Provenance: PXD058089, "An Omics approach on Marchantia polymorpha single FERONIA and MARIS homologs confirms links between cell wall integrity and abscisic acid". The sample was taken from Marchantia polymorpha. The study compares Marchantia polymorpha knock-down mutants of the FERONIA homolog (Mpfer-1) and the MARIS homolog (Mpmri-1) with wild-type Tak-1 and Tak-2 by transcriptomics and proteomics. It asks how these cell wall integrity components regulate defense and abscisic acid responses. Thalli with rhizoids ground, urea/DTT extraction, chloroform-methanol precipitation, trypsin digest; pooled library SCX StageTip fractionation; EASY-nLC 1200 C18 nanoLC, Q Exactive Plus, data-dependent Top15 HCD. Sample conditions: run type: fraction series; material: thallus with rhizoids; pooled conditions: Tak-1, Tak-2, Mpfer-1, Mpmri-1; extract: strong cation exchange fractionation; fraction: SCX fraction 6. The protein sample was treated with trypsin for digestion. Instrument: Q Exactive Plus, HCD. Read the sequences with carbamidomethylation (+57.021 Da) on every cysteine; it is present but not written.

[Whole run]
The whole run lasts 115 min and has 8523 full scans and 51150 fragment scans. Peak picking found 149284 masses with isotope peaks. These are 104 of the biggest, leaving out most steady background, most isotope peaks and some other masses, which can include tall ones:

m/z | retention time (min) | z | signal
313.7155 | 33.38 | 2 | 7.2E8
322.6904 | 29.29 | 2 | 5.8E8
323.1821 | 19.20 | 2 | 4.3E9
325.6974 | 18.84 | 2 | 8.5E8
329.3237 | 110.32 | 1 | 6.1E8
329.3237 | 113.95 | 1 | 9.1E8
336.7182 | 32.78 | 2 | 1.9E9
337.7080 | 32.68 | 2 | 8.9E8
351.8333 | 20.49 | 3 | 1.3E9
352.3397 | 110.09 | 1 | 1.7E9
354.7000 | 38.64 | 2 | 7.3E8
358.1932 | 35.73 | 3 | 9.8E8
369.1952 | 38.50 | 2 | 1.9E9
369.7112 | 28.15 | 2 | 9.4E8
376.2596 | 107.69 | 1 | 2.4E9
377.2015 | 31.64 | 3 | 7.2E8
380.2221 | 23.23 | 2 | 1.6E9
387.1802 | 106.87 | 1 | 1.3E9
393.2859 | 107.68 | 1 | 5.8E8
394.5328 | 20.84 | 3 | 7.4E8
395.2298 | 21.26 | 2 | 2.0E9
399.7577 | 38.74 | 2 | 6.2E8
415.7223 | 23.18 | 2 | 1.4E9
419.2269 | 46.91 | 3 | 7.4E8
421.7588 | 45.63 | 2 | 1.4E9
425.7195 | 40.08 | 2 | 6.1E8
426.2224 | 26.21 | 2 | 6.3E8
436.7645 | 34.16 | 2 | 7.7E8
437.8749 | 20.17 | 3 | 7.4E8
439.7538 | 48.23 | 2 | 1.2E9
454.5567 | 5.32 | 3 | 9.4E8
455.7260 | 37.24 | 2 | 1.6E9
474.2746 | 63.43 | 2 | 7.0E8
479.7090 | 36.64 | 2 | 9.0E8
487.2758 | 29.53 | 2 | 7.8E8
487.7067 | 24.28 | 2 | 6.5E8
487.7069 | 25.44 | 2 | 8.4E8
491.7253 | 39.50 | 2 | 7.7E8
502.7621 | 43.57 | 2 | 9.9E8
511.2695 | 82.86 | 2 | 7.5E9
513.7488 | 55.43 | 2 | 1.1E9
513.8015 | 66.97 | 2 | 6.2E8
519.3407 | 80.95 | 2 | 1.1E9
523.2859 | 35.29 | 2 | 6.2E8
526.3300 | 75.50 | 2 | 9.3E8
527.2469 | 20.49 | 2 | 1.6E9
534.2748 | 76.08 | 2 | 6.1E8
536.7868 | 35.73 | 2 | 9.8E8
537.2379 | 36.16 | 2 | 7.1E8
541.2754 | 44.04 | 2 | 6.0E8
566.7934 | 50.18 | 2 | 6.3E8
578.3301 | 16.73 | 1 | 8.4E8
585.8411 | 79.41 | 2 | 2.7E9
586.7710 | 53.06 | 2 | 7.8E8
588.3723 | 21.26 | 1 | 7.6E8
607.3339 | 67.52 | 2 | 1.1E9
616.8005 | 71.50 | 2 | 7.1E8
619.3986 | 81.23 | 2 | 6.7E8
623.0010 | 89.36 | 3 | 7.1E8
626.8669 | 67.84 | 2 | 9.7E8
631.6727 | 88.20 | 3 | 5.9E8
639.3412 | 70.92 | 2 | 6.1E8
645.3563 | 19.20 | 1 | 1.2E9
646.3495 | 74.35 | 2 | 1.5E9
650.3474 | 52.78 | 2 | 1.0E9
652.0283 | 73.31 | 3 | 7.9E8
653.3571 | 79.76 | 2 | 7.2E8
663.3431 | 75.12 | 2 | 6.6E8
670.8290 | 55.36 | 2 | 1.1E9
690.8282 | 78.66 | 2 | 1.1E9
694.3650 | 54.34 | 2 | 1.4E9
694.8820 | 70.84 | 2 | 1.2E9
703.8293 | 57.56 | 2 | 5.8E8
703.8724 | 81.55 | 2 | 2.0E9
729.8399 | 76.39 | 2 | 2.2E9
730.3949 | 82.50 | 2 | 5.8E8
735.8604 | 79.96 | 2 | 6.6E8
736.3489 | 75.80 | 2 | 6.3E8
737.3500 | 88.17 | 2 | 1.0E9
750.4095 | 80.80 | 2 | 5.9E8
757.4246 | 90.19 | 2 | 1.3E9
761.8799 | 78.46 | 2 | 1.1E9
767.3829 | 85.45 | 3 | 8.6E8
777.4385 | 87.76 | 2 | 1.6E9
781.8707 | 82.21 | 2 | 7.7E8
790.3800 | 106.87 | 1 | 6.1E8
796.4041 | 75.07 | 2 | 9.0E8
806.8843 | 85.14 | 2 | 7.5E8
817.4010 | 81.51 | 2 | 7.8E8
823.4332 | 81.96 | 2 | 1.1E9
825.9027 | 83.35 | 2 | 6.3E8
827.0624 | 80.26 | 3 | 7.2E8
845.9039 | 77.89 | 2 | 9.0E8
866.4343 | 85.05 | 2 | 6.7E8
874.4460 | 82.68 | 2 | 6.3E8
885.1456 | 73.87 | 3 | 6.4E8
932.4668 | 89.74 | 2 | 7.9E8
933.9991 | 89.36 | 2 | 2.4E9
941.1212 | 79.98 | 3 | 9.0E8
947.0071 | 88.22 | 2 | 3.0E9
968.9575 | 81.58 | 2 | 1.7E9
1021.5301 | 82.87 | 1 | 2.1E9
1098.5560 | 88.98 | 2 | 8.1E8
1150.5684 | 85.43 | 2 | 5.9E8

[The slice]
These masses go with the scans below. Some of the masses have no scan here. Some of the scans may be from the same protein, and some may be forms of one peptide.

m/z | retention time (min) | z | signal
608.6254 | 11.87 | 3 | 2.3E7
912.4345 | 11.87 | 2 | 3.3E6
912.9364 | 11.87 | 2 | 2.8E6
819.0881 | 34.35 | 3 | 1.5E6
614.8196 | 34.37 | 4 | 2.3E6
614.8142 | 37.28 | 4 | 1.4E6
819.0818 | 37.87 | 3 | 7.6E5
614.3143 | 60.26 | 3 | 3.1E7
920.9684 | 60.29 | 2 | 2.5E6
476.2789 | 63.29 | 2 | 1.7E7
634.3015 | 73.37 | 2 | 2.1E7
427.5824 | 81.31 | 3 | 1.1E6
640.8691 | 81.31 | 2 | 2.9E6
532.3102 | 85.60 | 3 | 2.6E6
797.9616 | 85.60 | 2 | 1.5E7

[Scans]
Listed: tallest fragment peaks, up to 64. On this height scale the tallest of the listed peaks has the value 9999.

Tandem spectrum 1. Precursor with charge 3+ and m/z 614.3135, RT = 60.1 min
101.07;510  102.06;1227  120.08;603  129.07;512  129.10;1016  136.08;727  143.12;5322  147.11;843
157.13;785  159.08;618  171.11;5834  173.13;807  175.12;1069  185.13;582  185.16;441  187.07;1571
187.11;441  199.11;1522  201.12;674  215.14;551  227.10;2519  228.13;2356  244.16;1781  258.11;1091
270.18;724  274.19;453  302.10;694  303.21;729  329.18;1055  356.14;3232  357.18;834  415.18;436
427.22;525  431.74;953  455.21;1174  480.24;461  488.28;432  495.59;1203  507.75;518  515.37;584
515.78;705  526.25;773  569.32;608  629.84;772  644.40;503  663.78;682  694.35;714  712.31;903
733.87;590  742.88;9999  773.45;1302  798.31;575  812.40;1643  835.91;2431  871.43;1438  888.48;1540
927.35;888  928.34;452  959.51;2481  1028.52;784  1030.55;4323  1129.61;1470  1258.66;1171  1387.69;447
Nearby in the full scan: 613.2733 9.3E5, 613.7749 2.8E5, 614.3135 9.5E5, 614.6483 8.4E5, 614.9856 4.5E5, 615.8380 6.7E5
Peak annotations:
* 147.11 = y1
* 303.21 = y2
* 515.37 = y4
* 644.40 = y5
* 773.45 = y6
* 888.48 = y7
* 959.51 = y8
* 1030.55 = y9
* 515.78 = y9²⁺
* 1129.61 = y10
* 1258.66 = y11
* 629.84 = y11²⁺
* 1387.69 = y12
* 694.35 = y12²⁺
* 742.88 = y13²⁺
* 835.91 = y15²⁺
* 871.43 = y16²⁺
* 171.11 = b2
* 228.13 = b3
* 712.31 = b7
* 129.10 = y1-H2O
* 733.87 = y13-H2O²⁺
* 143.12 = a2
* 101.07 = internal-AG-CO
* 129.07 = internal-AG
* 159.08 = internal-GE-CO
* 187.07 = internal-GE
* 199.11 = internal-EP-CO
* 227.10 = internal-EP
* 258.11 = internal-AGE
* 356.14 = internal-EPE
* 455.21 = internal-PEEV
* 526.25 = internal-PEEVA
* 102.06 = immonium E
Ranked matches:
#1 VAGEPEEVAADEELVRK (0.99)

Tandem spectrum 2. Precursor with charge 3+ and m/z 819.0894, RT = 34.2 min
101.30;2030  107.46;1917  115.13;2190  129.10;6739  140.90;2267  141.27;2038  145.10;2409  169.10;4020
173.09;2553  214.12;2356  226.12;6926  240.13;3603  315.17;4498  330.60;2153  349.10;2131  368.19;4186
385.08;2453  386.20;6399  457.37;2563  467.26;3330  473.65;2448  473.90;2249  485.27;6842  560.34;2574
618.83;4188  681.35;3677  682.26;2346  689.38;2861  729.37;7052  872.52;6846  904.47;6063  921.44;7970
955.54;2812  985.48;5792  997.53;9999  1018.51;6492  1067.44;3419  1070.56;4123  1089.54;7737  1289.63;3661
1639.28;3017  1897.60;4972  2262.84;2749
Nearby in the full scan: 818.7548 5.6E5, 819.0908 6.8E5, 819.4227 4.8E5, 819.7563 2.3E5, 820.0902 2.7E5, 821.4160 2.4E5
Peak annotations:
* 560.34 = y5
* 689.38 = y6
* 904.47 = y9
* 1018.51 = y10
* 1089.54 = y11
* 1289.63 = y13
* 729.37 = y15²⁺
* 921.44 = y19²⁺
* 985.48 = y20²⁺
* 1070.56 = y22²⁺
* 173.09 = b2
* 315.17 = b4
* 386.20 = b5
* 485.27 = b6
* 997.53 = b11
* 618.83 = b14²⁺
* 129.10 = y1-H2O
* 226.12 = b3-H2O
* 368.19 = b5-H2O
* 467.26 = b6-H2O
* 145.10 = a2
* 169.10 = internal-PA
* 214.12 = internal-AAA
* 240.13 = internal-PAA
Ranked matches:
#1 ATAAAVKPSAEPAAEANGSAEGKVEK picked at isotope +1 (0.99)

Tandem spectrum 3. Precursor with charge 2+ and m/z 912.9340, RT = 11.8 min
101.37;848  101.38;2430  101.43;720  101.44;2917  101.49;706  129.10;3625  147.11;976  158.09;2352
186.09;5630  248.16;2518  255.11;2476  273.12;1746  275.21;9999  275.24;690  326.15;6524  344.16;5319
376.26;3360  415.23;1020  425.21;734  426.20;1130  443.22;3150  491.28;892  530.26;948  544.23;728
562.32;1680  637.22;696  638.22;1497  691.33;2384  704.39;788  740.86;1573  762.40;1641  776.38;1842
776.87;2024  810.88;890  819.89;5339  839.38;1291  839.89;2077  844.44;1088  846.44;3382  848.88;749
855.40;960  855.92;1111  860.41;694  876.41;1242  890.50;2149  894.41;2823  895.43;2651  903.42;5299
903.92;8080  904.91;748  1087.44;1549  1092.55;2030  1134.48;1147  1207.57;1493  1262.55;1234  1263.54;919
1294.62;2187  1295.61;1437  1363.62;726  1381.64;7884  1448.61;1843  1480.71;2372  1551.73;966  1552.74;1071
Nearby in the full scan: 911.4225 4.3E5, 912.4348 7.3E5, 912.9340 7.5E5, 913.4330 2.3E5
Peak annotations:
* 147.11 = y1
* 248.16 = y2
* 376.26 = y3
* 491.28 = y4
* 562.32 = y5
* 762.40 = y7
* 890.50 = y8
* 1092.55 = y10
* 1207.57 = y11
* 1294.62 = y12
* 1381.64 = y13
* 691.33 = y13²⁺
* 1480.71 = y14
* 740.86 = y14²⁺
* 776.38 = y15²⁺
* 819.89 = y16²⁺
* 855.40 = y17²⁺
* 186.09 = b2
* 273.12 = b3
* 344.16 = b4
* 443.22 = b5
* 530.26 = b6
* 1262.55 = b13
* 1448.61 = b15
* 839.38 = b17²⁺
* 129.10 = y1-H2O
* 810.88 = y16-H2O²⁺
* 255.11 = b3-H2O
* 326.15 = b4-H2O
* 425.21 = b5-H2O
* 426.20 = b5-NH3
* 158.09 = a2
* 415.23 = a5
* 903.42 = parent-H2O²⁺
* 903.92 = parent-NH3²⁺
* 839.89 = b17²⁺ M+1
Ranked matches:
#1 NASAVSSDSDKAEADKTK picked at isotope +1 (0.99)

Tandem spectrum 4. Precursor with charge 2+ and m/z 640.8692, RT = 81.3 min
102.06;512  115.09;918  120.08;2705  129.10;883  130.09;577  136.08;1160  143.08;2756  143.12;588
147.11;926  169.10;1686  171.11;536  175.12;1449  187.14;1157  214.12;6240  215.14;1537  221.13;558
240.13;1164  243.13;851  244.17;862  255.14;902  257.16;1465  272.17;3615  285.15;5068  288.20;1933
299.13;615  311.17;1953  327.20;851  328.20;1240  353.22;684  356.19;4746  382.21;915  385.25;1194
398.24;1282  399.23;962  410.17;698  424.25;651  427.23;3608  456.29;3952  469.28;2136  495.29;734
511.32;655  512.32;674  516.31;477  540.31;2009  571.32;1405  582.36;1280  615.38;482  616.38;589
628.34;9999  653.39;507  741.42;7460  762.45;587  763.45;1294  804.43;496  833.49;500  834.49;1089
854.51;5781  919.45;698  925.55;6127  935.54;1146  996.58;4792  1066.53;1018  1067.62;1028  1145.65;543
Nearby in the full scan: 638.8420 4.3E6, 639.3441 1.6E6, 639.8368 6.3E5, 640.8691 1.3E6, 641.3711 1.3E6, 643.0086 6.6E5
Peak annotations:
* 175.12 = y1
* 272.17 = y2
* 385.25 = y3
* 456.29 = y4
* 571.32 = y5
* 628.34 = y6
* 741.42 = y7
* 854.51 = y8
* 925.55 = y9
* 996.58 = y10
* 1067.62 = y11
* 143.08 = b2
* 214.12 = b3
* 285.15 = b4
* 356.19 = b5
* 427.23 = b6
* 540.31 = b7
* 653.39 = b8
* 255.14 = y2-NH3
* 115.09 = a2
* 257.16 = a4
* 328.20 = a5
* 399.23 = a6
* 512.32 = a7
* 143.12 = internal-LG-CO
* 171.11 = internal-LG
* 327.20 = internal-AAAL
Ranked matches:
#1 AAAAAALLGDALPR (0.99)

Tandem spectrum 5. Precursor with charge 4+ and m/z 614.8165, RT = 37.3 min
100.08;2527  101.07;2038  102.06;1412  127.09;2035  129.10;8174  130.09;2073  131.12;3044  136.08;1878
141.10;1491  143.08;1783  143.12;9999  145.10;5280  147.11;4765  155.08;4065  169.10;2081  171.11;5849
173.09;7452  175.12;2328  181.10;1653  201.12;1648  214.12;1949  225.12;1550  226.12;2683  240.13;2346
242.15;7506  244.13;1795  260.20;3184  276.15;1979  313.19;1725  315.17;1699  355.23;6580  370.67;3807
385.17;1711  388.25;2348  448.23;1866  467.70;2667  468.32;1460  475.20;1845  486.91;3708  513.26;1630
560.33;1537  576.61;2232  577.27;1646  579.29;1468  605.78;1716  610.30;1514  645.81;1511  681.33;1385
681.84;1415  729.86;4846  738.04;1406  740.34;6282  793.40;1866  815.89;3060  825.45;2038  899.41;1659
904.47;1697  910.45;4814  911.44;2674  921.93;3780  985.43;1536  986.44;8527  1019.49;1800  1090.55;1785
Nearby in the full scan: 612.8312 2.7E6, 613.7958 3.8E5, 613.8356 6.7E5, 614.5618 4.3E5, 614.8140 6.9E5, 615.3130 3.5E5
Peak annotations:
* 147.11 = y1
* 276.15 = y2
* 560.33 = y5
* 904.47 = y9
* 1019.49 = y10
* 1090.55 = y11
* 610.30 = y12²⁺
* 645.81 = y13²⁺
* 681.33 = y14²⁺
* 729.86 = y15²⁺
* 486.91 = y15³⁺
* 921.93 = y19²⁺
* 738.04 = y23³⁺
* 173.09 = b2
* 244.13 = b3
* 315.17 = b4
* 129.10 = y1-H2O
* 130.09 = y1-NH3
* 155.08 = b2-H2O
* 226.12 = b3-H2O
* 145.10 = a2
* 214.12 = internal-AAA
* 240.13 = internal-PAA
* 242.15 = internal-AAV
* 313.19 = internal-KPS
* 385.17 = internal-PSAE
* 102.06 = immonium E
* 681.84 = y14²⁺ M+1
Ranked matches:
#1 ATAAAVKPSAEPAAEAN[Deamidated]GSAEGKVEK picked at isotope +1 (0.90)

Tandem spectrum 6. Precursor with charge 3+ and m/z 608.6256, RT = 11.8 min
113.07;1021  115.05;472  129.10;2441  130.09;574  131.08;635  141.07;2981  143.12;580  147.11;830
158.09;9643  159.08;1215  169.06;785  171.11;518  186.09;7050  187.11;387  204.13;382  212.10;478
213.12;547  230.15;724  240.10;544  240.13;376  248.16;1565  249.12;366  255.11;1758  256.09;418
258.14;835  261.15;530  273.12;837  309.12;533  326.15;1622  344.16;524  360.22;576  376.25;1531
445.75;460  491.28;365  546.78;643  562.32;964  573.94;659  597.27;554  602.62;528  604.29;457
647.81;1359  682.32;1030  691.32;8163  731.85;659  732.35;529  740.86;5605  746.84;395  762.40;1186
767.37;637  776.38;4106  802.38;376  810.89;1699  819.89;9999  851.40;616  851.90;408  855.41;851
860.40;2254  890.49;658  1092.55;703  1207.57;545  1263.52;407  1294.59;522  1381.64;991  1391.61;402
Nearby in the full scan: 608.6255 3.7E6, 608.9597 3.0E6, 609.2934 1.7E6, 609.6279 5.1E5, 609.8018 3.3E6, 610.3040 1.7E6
Peak annotations:
* 147.11 = y1
* 248.16 = y2
* 376.25 = y3
* 491.28 = y4
* 562.32 = y5
* 762.40 = y7
* 890.49 = y8
* 445.75 = y8²⁺
* 1092.55 = y10
* 546.78 = y10²⁺
* 1207.57 = y11
* 604.29 = y11²⁺
* 647.81 = y12²⁺
* 1381.64 = y13
* 691.32 = y13²⁺
* 740.86 = y14²⁺
* 776.38 = y15²⁺
* 819.89 = y16²⁺
* 855.41 = y17²⁺
* 186.09 = b2
* 273.12 = b3
* 344.16 = b4
* 129.10 = y1-H2O
* 130.09 = y1-NH3
* 230.15 = y2-H2O
* 682.32 = y13-H2O²⁺
* 731.85 = y14-H2O²⁺
* 732.35 = y14-NH3²⁺
* 767.37 = y15-H2O²⁺
* 810.89 = y16-H2O²⁺
* 169.06 = b2-NH3
* 255.11 = b3-H2O
* 256.09 = b3-NH3
* 326.15 = b4-H2O
* 158.09 = a2
* 602.62 = parent-H2O³⁺
* 131.08 = internal-AS-CO
* 141.07 = internal-AS-H2O
* 143.12 = internal-AV-CO
* 159.08 = internal-AS
* 171.11 = internal-AV
* 187.11 = internal-VS
* 240.13 = internal-SAV-H2O
* 258.14 = internal-SAV
Ranked matches:
#1 NASAVSSDSDKAEADKTK (0.99)

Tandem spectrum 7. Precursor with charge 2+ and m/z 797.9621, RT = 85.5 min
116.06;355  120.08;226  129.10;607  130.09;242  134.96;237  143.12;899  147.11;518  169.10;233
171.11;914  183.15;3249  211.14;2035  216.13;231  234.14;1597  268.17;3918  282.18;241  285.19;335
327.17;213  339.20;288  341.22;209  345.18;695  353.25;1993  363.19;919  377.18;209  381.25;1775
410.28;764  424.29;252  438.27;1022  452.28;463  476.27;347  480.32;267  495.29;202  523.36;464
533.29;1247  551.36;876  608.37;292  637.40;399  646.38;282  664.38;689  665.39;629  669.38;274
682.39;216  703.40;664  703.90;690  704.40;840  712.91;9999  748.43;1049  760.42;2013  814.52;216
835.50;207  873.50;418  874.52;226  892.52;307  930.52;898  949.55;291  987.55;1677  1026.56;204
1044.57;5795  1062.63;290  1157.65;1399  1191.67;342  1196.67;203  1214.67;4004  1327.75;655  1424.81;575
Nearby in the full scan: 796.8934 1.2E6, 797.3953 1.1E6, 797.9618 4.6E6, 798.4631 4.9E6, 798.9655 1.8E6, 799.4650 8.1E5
Peak annotations:
* 147.11 = y1
* 234.14 = y2
* 363.19 = y3
* 476.27 = y4
* 533.29 = y5
* 646.38 = y6
* 703.40 = y7
* 760.42 = y8
* 873.50 = y9
* 930.52 = y10
* 987.55 = y11
* 1044.57 = y12
* 1157.65 = y13
* 1214.67 = y14
* 1327.75 = y15
* 664.38 = y15²⁺
* 1424.81 = y16
* 712.91 = y16²⁺
* 748.43 = y17²⁺
* 171.11 = b2
* 268.17 = b3
* 381.25 = b4
* 438.27 = b5
* 551.36 = b6
* 608.37 = b7
* 665.39 = b8
* 835.50 = b10
* 892.52 = b11
* 1062.63 = b13
* 129.10 = y1-H2O
* 130.09 = y1-NH3
* 216.13 = y2-H2O
* 345.18 = y3-H2O
* 1026.56 = y12-H2O
* 1196.67 = y14-H2O
* 703.90 = y16-H2O²⁺
* 704.40 = b9-H2O
* 874.52 = b11-H2O
* 143.12 = a2
* 353.25 = a4
* 410.28 = a5
* 523.36 = a6
* 637.40 = a8
* 169.10 = internal-AP
* 183.15 = internal-PL-CO
* 211.14 = internal-PL
* 282.18 = internal-APL
* 339.20 = internal-APLG
* 341.22 = internal-LGLG
* 495.29 = internal-PLGLGG
Ranked matches:
#1 VAPLGLGGGLGGLGIESK (0.99)

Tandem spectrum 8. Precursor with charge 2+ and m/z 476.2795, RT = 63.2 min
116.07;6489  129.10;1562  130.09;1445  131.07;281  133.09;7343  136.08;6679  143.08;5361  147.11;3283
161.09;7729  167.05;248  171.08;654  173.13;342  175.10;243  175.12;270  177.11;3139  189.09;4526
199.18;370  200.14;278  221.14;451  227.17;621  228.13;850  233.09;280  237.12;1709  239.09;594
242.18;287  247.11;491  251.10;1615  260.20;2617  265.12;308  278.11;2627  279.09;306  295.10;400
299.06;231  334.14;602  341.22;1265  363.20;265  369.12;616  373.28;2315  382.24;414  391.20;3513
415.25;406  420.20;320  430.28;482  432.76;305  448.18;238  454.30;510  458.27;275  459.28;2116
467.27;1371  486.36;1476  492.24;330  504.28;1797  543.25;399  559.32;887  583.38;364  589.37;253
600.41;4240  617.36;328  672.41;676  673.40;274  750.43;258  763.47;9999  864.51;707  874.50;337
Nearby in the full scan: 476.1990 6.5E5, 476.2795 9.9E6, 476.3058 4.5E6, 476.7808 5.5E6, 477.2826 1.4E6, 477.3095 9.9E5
Peak annotations:
* 147.11 = y1
* 260.20 = y2
* 373.28 = y3
* 486.36 = y4
* 600.41 = y5
* 763.47 = y6
* 382.24 = y6²⁺
* 864.51 = y7
* 432.76 = y7²⁺
* 189.09 = b2
* 129.10 = y1-H2O
* 130.09 = y1-NH3
* 242.18 = y2-H2O
* 583.38 = y5-NH3
* 171.08 = b2-H2O
* 334.14 = b3-H2O
* 448.18 = b4-H2O
* 161.09 = a2
* 467.27 = parent-H2O²⁺
* 199.18 = internal-IL-CO
* 200.14 = internal-NI-CO
* 227.17 = internal-IL
* 228.13 = internal-NI
* 237.12 = internal-TY-CO
* 247.11 = internal-TY-H2O
* 265.12 = internal-TY
* 278.11 = internal-YN
* 341.22 = internal-NIL
* 391.20 = internal-YNI
* 454.30 = internal-NILL
* 492.24 = internal-TYNI
* 504.28 = internal-YNIL
* 136.08 = immonium Y
Ranked matches:
#1 STYNILLK (0.99)

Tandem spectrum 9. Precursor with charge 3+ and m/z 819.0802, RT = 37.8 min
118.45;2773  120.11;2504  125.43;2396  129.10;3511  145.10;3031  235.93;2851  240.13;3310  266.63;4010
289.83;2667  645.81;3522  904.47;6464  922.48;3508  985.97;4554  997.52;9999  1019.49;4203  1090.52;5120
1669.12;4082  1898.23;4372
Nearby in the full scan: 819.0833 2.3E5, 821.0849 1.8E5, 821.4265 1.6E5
Peak annotations:
* 904.47 = y9
* 1019.49 = y10
* 1090.52 = y11
* 645.81 = y13²⁺
* 985.97 = y20²⁺
* 997.52 = b11
* 129.10 = y1-H2O
* 145.10 = a2
* 240.13 = internal-PAA
Ranked matches:
#1 ATAAAVKPSAEPAAEAN[Deamidated]GSAEGKVEK (0.60)
#2 something else (0.40)

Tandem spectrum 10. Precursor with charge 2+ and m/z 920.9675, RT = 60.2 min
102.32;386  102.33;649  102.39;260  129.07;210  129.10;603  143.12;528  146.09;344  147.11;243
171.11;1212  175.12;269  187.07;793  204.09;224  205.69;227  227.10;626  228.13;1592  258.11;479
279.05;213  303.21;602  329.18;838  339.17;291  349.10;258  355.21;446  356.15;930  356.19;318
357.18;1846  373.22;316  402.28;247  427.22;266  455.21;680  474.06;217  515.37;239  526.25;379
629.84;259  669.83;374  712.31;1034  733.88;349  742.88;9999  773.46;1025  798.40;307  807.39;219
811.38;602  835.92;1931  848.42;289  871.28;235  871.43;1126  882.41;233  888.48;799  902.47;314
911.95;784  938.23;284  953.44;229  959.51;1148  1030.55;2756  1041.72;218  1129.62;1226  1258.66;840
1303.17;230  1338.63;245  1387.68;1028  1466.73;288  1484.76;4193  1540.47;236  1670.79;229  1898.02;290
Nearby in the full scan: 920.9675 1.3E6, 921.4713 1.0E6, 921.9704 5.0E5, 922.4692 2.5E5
The same neutral mass as scan 1, in a different charge state and at about the same time. The peaks in common include that scan's y8, y9, y10, y11, y11²⁺, y13²⁺, y15²⁺ and y16²⁺.
Peak annotations:
* 147.11 = y1
* 303.21 = y2
* 402.28 = y3
* 515.37 = y4
* 773.46 = y6
* 888.48 = y7
* 959.51 = y8
* 1030.55 = y9
* 1129.62 = y10
* 1258.66 = y11
* 629.84 = y11²⁺
* 1484.76 = y13
* 742.88 = y13²⁺
* 807.39 = y14²⁺
* 1670.79 = y15
* 835.92 = y15²⁺
* 871.43 = y16²⁺
* 171.11 = b2
* 228.13 = b3
* 357.18 = b4
* 712.31 = b7
* 811.38 = b8
* 882.41 = b9
* 953.44 = b10
* 129.10 = y1-H2O
* 1466.73 = y13-H2O
* 733.88 = y13-H2O²⁺
* 798.40 = y14-H2O²⁺
* 339.17 = b4-H2O
* 143.12 = a2
* 329.18 = a4
* 911.95 = parent-H2O²⁺
* 129.07 = internal-AG
* 187.07 = internal-GE
* 227.10 = internal-EP
* 258.11 = internal-AGE
* 356.15 = internal-EPE
* 455.21 = internal-PEEV
* 526.25 = internal-PEEVA
Ranked matches:
#1 VAGEPEEVAADEELVRK (0.99)

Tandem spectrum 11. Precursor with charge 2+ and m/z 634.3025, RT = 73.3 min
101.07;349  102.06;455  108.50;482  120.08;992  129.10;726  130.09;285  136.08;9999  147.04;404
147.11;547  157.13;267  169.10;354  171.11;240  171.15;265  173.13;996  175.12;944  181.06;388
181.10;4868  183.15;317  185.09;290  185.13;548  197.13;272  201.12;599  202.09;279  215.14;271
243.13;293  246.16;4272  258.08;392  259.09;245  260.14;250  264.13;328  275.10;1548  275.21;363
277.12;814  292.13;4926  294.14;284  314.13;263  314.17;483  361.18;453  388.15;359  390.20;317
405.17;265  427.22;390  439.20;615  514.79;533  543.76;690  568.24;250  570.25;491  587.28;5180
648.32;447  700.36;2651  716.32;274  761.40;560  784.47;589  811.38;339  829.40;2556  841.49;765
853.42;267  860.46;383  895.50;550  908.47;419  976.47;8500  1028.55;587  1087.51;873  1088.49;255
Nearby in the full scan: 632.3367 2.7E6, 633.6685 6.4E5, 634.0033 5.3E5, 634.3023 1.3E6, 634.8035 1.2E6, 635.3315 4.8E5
Peak annotations:
* 175.12 = y1
* 246.16 = y2
* 361.18 = y3
* 587.28 = y5
* 294.14 = y5²⁺
* 700.36 = y6
* 829.40 = y7
* 976.47 = y8
* 292.13 = b2
* 439.20 = b3
* 568.24 = b4
* 570.25 = y5-NH3
* 1087.51 = y9-NH3
* 543.76 = y9-H2O²⁺
* 275.10 = b2-NH3
* 264.13 = a2
* 215.14 = internal-EL-CO
* 243.13 = internal-EL
* 277.12 = internal-FE
* 390.20 = internal-FEL
* 405.17 = internal-QFE
* 101.07 = immonium Q
* 102.06 = immonium E
* 120.08 = immonium F
* 136.08 = immonium Y
Ranked matches:
#1 YQFELPEDAR (0.99)

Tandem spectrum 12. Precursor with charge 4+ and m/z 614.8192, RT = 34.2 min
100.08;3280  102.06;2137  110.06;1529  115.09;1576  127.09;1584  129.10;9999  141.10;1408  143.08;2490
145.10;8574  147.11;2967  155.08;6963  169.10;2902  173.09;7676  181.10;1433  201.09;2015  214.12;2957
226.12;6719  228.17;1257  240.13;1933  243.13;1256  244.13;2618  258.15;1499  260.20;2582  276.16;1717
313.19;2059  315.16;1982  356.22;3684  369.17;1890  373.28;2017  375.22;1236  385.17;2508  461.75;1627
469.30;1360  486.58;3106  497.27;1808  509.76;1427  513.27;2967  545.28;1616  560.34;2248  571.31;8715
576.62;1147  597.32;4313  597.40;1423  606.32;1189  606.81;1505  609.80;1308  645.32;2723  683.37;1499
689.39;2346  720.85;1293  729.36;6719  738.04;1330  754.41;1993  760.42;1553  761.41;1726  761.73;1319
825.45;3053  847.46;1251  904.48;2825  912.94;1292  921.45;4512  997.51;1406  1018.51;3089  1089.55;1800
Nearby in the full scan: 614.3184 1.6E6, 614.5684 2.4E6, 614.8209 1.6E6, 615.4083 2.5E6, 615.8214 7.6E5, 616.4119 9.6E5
Peak annotations:
* 147.11 = y1
* 276.16 = y2
* 375.22 = y3
* 560.34 = y5
* 689.39 = y6
* 760.42 = y7
* 847.46 = y8
* 904.48 = y9
* 1018.51 = y10
* 509.76 = y10²⁺
* 1089.55 = y11
* 545.28 = y11²⁺
* 609.80 = y12²⁺
* 645.32 = y13²⁺
* 729.36 = y15²⁺
* 486.58 = y15³⁺
* 921.45 = y19²⁺
* 173.09 = b2
* 244.13 = b3
* 315.16 = b4
* 129.10 = y1-H2O
* 258.15 = y2-H2O
* 720.85 = y15-NH3²⁺
* 912.94 = y19-NH3²⁺
* 155.08 = b2-H2O
* 226.12 = b3-H2O
* 145.10 = a2
* 115.09 = internal-AA-CO
* 141.10 = internal-PA-CO
* 143.08 = internal-AA
* 169.10 = internal-PA
* 201.09 = internal-AE
* 214.12 = internal-AAA
* 228.17 = internal-VK
* 240.13 = internal-PAA
* 313.19 = internal-KPS
* 369.17 = internal-AEPA
* 385.17 = internal-PSAE
* 102.06 = immonium E
Ranked matches:
#1 ATAAAVKPSAEPAAEANGSAEGKVEK picked at isotope +2 (0.99)

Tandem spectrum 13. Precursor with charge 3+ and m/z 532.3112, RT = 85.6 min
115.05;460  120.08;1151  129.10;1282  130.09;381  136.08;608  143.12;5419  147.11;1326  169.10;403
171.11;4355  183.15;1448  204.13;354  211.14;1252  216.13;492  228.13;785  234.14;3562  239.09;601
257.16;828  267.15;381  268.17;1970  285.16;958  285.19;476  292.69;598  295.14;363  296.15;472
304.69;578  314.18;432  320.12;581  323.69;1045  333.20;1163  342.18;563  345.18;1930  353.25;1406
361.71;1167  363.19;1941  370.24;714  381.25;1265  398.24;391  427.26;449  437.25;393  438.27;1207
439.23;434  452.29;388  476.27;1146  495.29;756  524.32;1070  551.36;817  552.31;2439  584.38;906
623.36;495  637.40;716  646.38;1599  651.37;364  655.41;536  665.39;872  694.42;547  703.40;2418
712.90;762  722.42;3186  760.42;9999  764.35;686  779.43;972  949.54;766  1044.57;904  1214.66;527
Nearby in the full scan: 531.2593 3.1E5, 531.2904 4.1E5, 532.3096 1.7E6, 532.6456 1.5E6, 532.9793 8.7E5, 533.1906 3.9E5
The same neutral mass as scan 7, at another charge and at about the same time. Shared peaks include scan 7's y2, y3, y4, y6, y7, y8, y12 and y14.
Peak annotations:
* 147.11 = y1
* 234.14 = y2
* 363.19 = y3
* 476.27 = y4
* 267.15 = y5²⁺
* 646.38 = y6
* 323.69 = y6²⁺
* 703.40 = y7
* 760.42 = y8
* 437.25 = y9²⁺
* 1044.57 = y12
* 1214.66 = y14
* 171.11 = b2
* 268.17 = b3
* 381.25 = b4
* 438.27 = b5
* 551.36 = b6
* 665.39 = b8
* 722.42 = b9
* 949.54 = b12
* 129.10 = y1-H2O
* 130.09 = y1-NH3
* 216.13 = y2-H2O
* 345.18 = y3-H2O
* 143.12 = a2
* 353.25 = a4
* 637.40 = a8
* 694.42 = a9
* 115.05 = internal-GG
* 169.10 = internal-AP
* 183.15 = internal-PL-CO
* 211.14 = internal-PL
* 228.13 = internal-GLG
* 285.16 = internal-GLGG
* 495.29 = internal-PLGLGG
Ranked matches:
#1 VAPLGLGGGLGGLGIESK (0.99)

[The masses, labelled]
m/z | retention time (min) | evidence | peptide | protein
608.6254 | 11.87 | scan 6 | NASAVSSDSDKAEADKTK | Clu domain-containing protein (A0AAF6BQ08)
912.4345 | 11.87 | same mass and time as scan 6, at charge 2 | NASAVSSDSDKAEADKTK | Clu domain-containing protein (A0AAF6BQ08)
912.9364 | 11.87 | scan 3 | NASAVSSDSDKAEADKTK picked at isotope +1 | Clu domain-containing protein (A0AAF6BQ08)
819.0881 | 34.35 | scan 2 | ATAAAVKPSAEPAAEANGSAEGKVEK picked at isotope +1 | Clu domain-containing protein (A0AAF6BQ08)
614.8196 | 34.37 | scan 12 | ATAAAVKPSAEPAAEANGSAEGKVEK picked at isotope +2 | Clu domain-containing protein (A0AAF6BQ08)
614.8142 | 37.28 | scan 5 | ATAAAVKPSAEPAAEAN[Deamidated]GSAEGKVEK picked at isotope +1 | Clu domain-containing protein (A0AAF6BQ08)
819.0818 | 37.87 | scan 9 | ATAAAVKPSAEPAAEAN[Deamidated]GSAEGKVEK (uncertain) | Clu domain-containing protein (A0AAF6BQ08), if the peptide is right
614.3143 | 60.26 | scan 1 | VAGEPEEVAADEELVRK | Clu domain-containing protein (A0AAF6BQ08)
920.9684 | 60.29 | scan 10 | VAGEPEEVAADEELVRK | Clu domain-containing protein (A0AAF6BQ08)
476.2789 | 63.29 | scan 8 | STYNILLK | Clu domain-containing protein (A0AAF6BQ08)
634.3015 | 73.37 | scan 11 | YQFELPEDAR | Clu domain-containing protein (A0AAF6BQ08)
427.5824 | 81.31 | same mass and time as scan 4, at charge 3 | AAAAAALLGDALPR | Clu domain-containing protein (A0AAF6BQ08)
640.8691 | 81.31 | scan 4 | AAAAAALLGDALPR | Clu domain-containing protein (A0AAF6BQ08)
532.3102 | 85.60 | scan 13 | VAPLGLGGGLGGLGIESK | Clu domain-containing protein (A0AAF6BQ08)
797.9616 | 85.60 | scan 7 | VAPLGLGGGLGGLGIESK | Clu domain-containing protein (A0AAF6BQ08)

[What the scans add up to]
- Scans 1, 2, 3, 4, 5, 6, 7, 8, 10, 11, 12 and 13: 7 peptides of Clu domain-containing protein (Mp_6g08800, A0AAF6BQ08). These scans cover residues 780-796, 942-959, 993-1002, 1273-1280, 1353-1366 and 1447-1490 of its 1500 residues. Scan 9 may belong here too.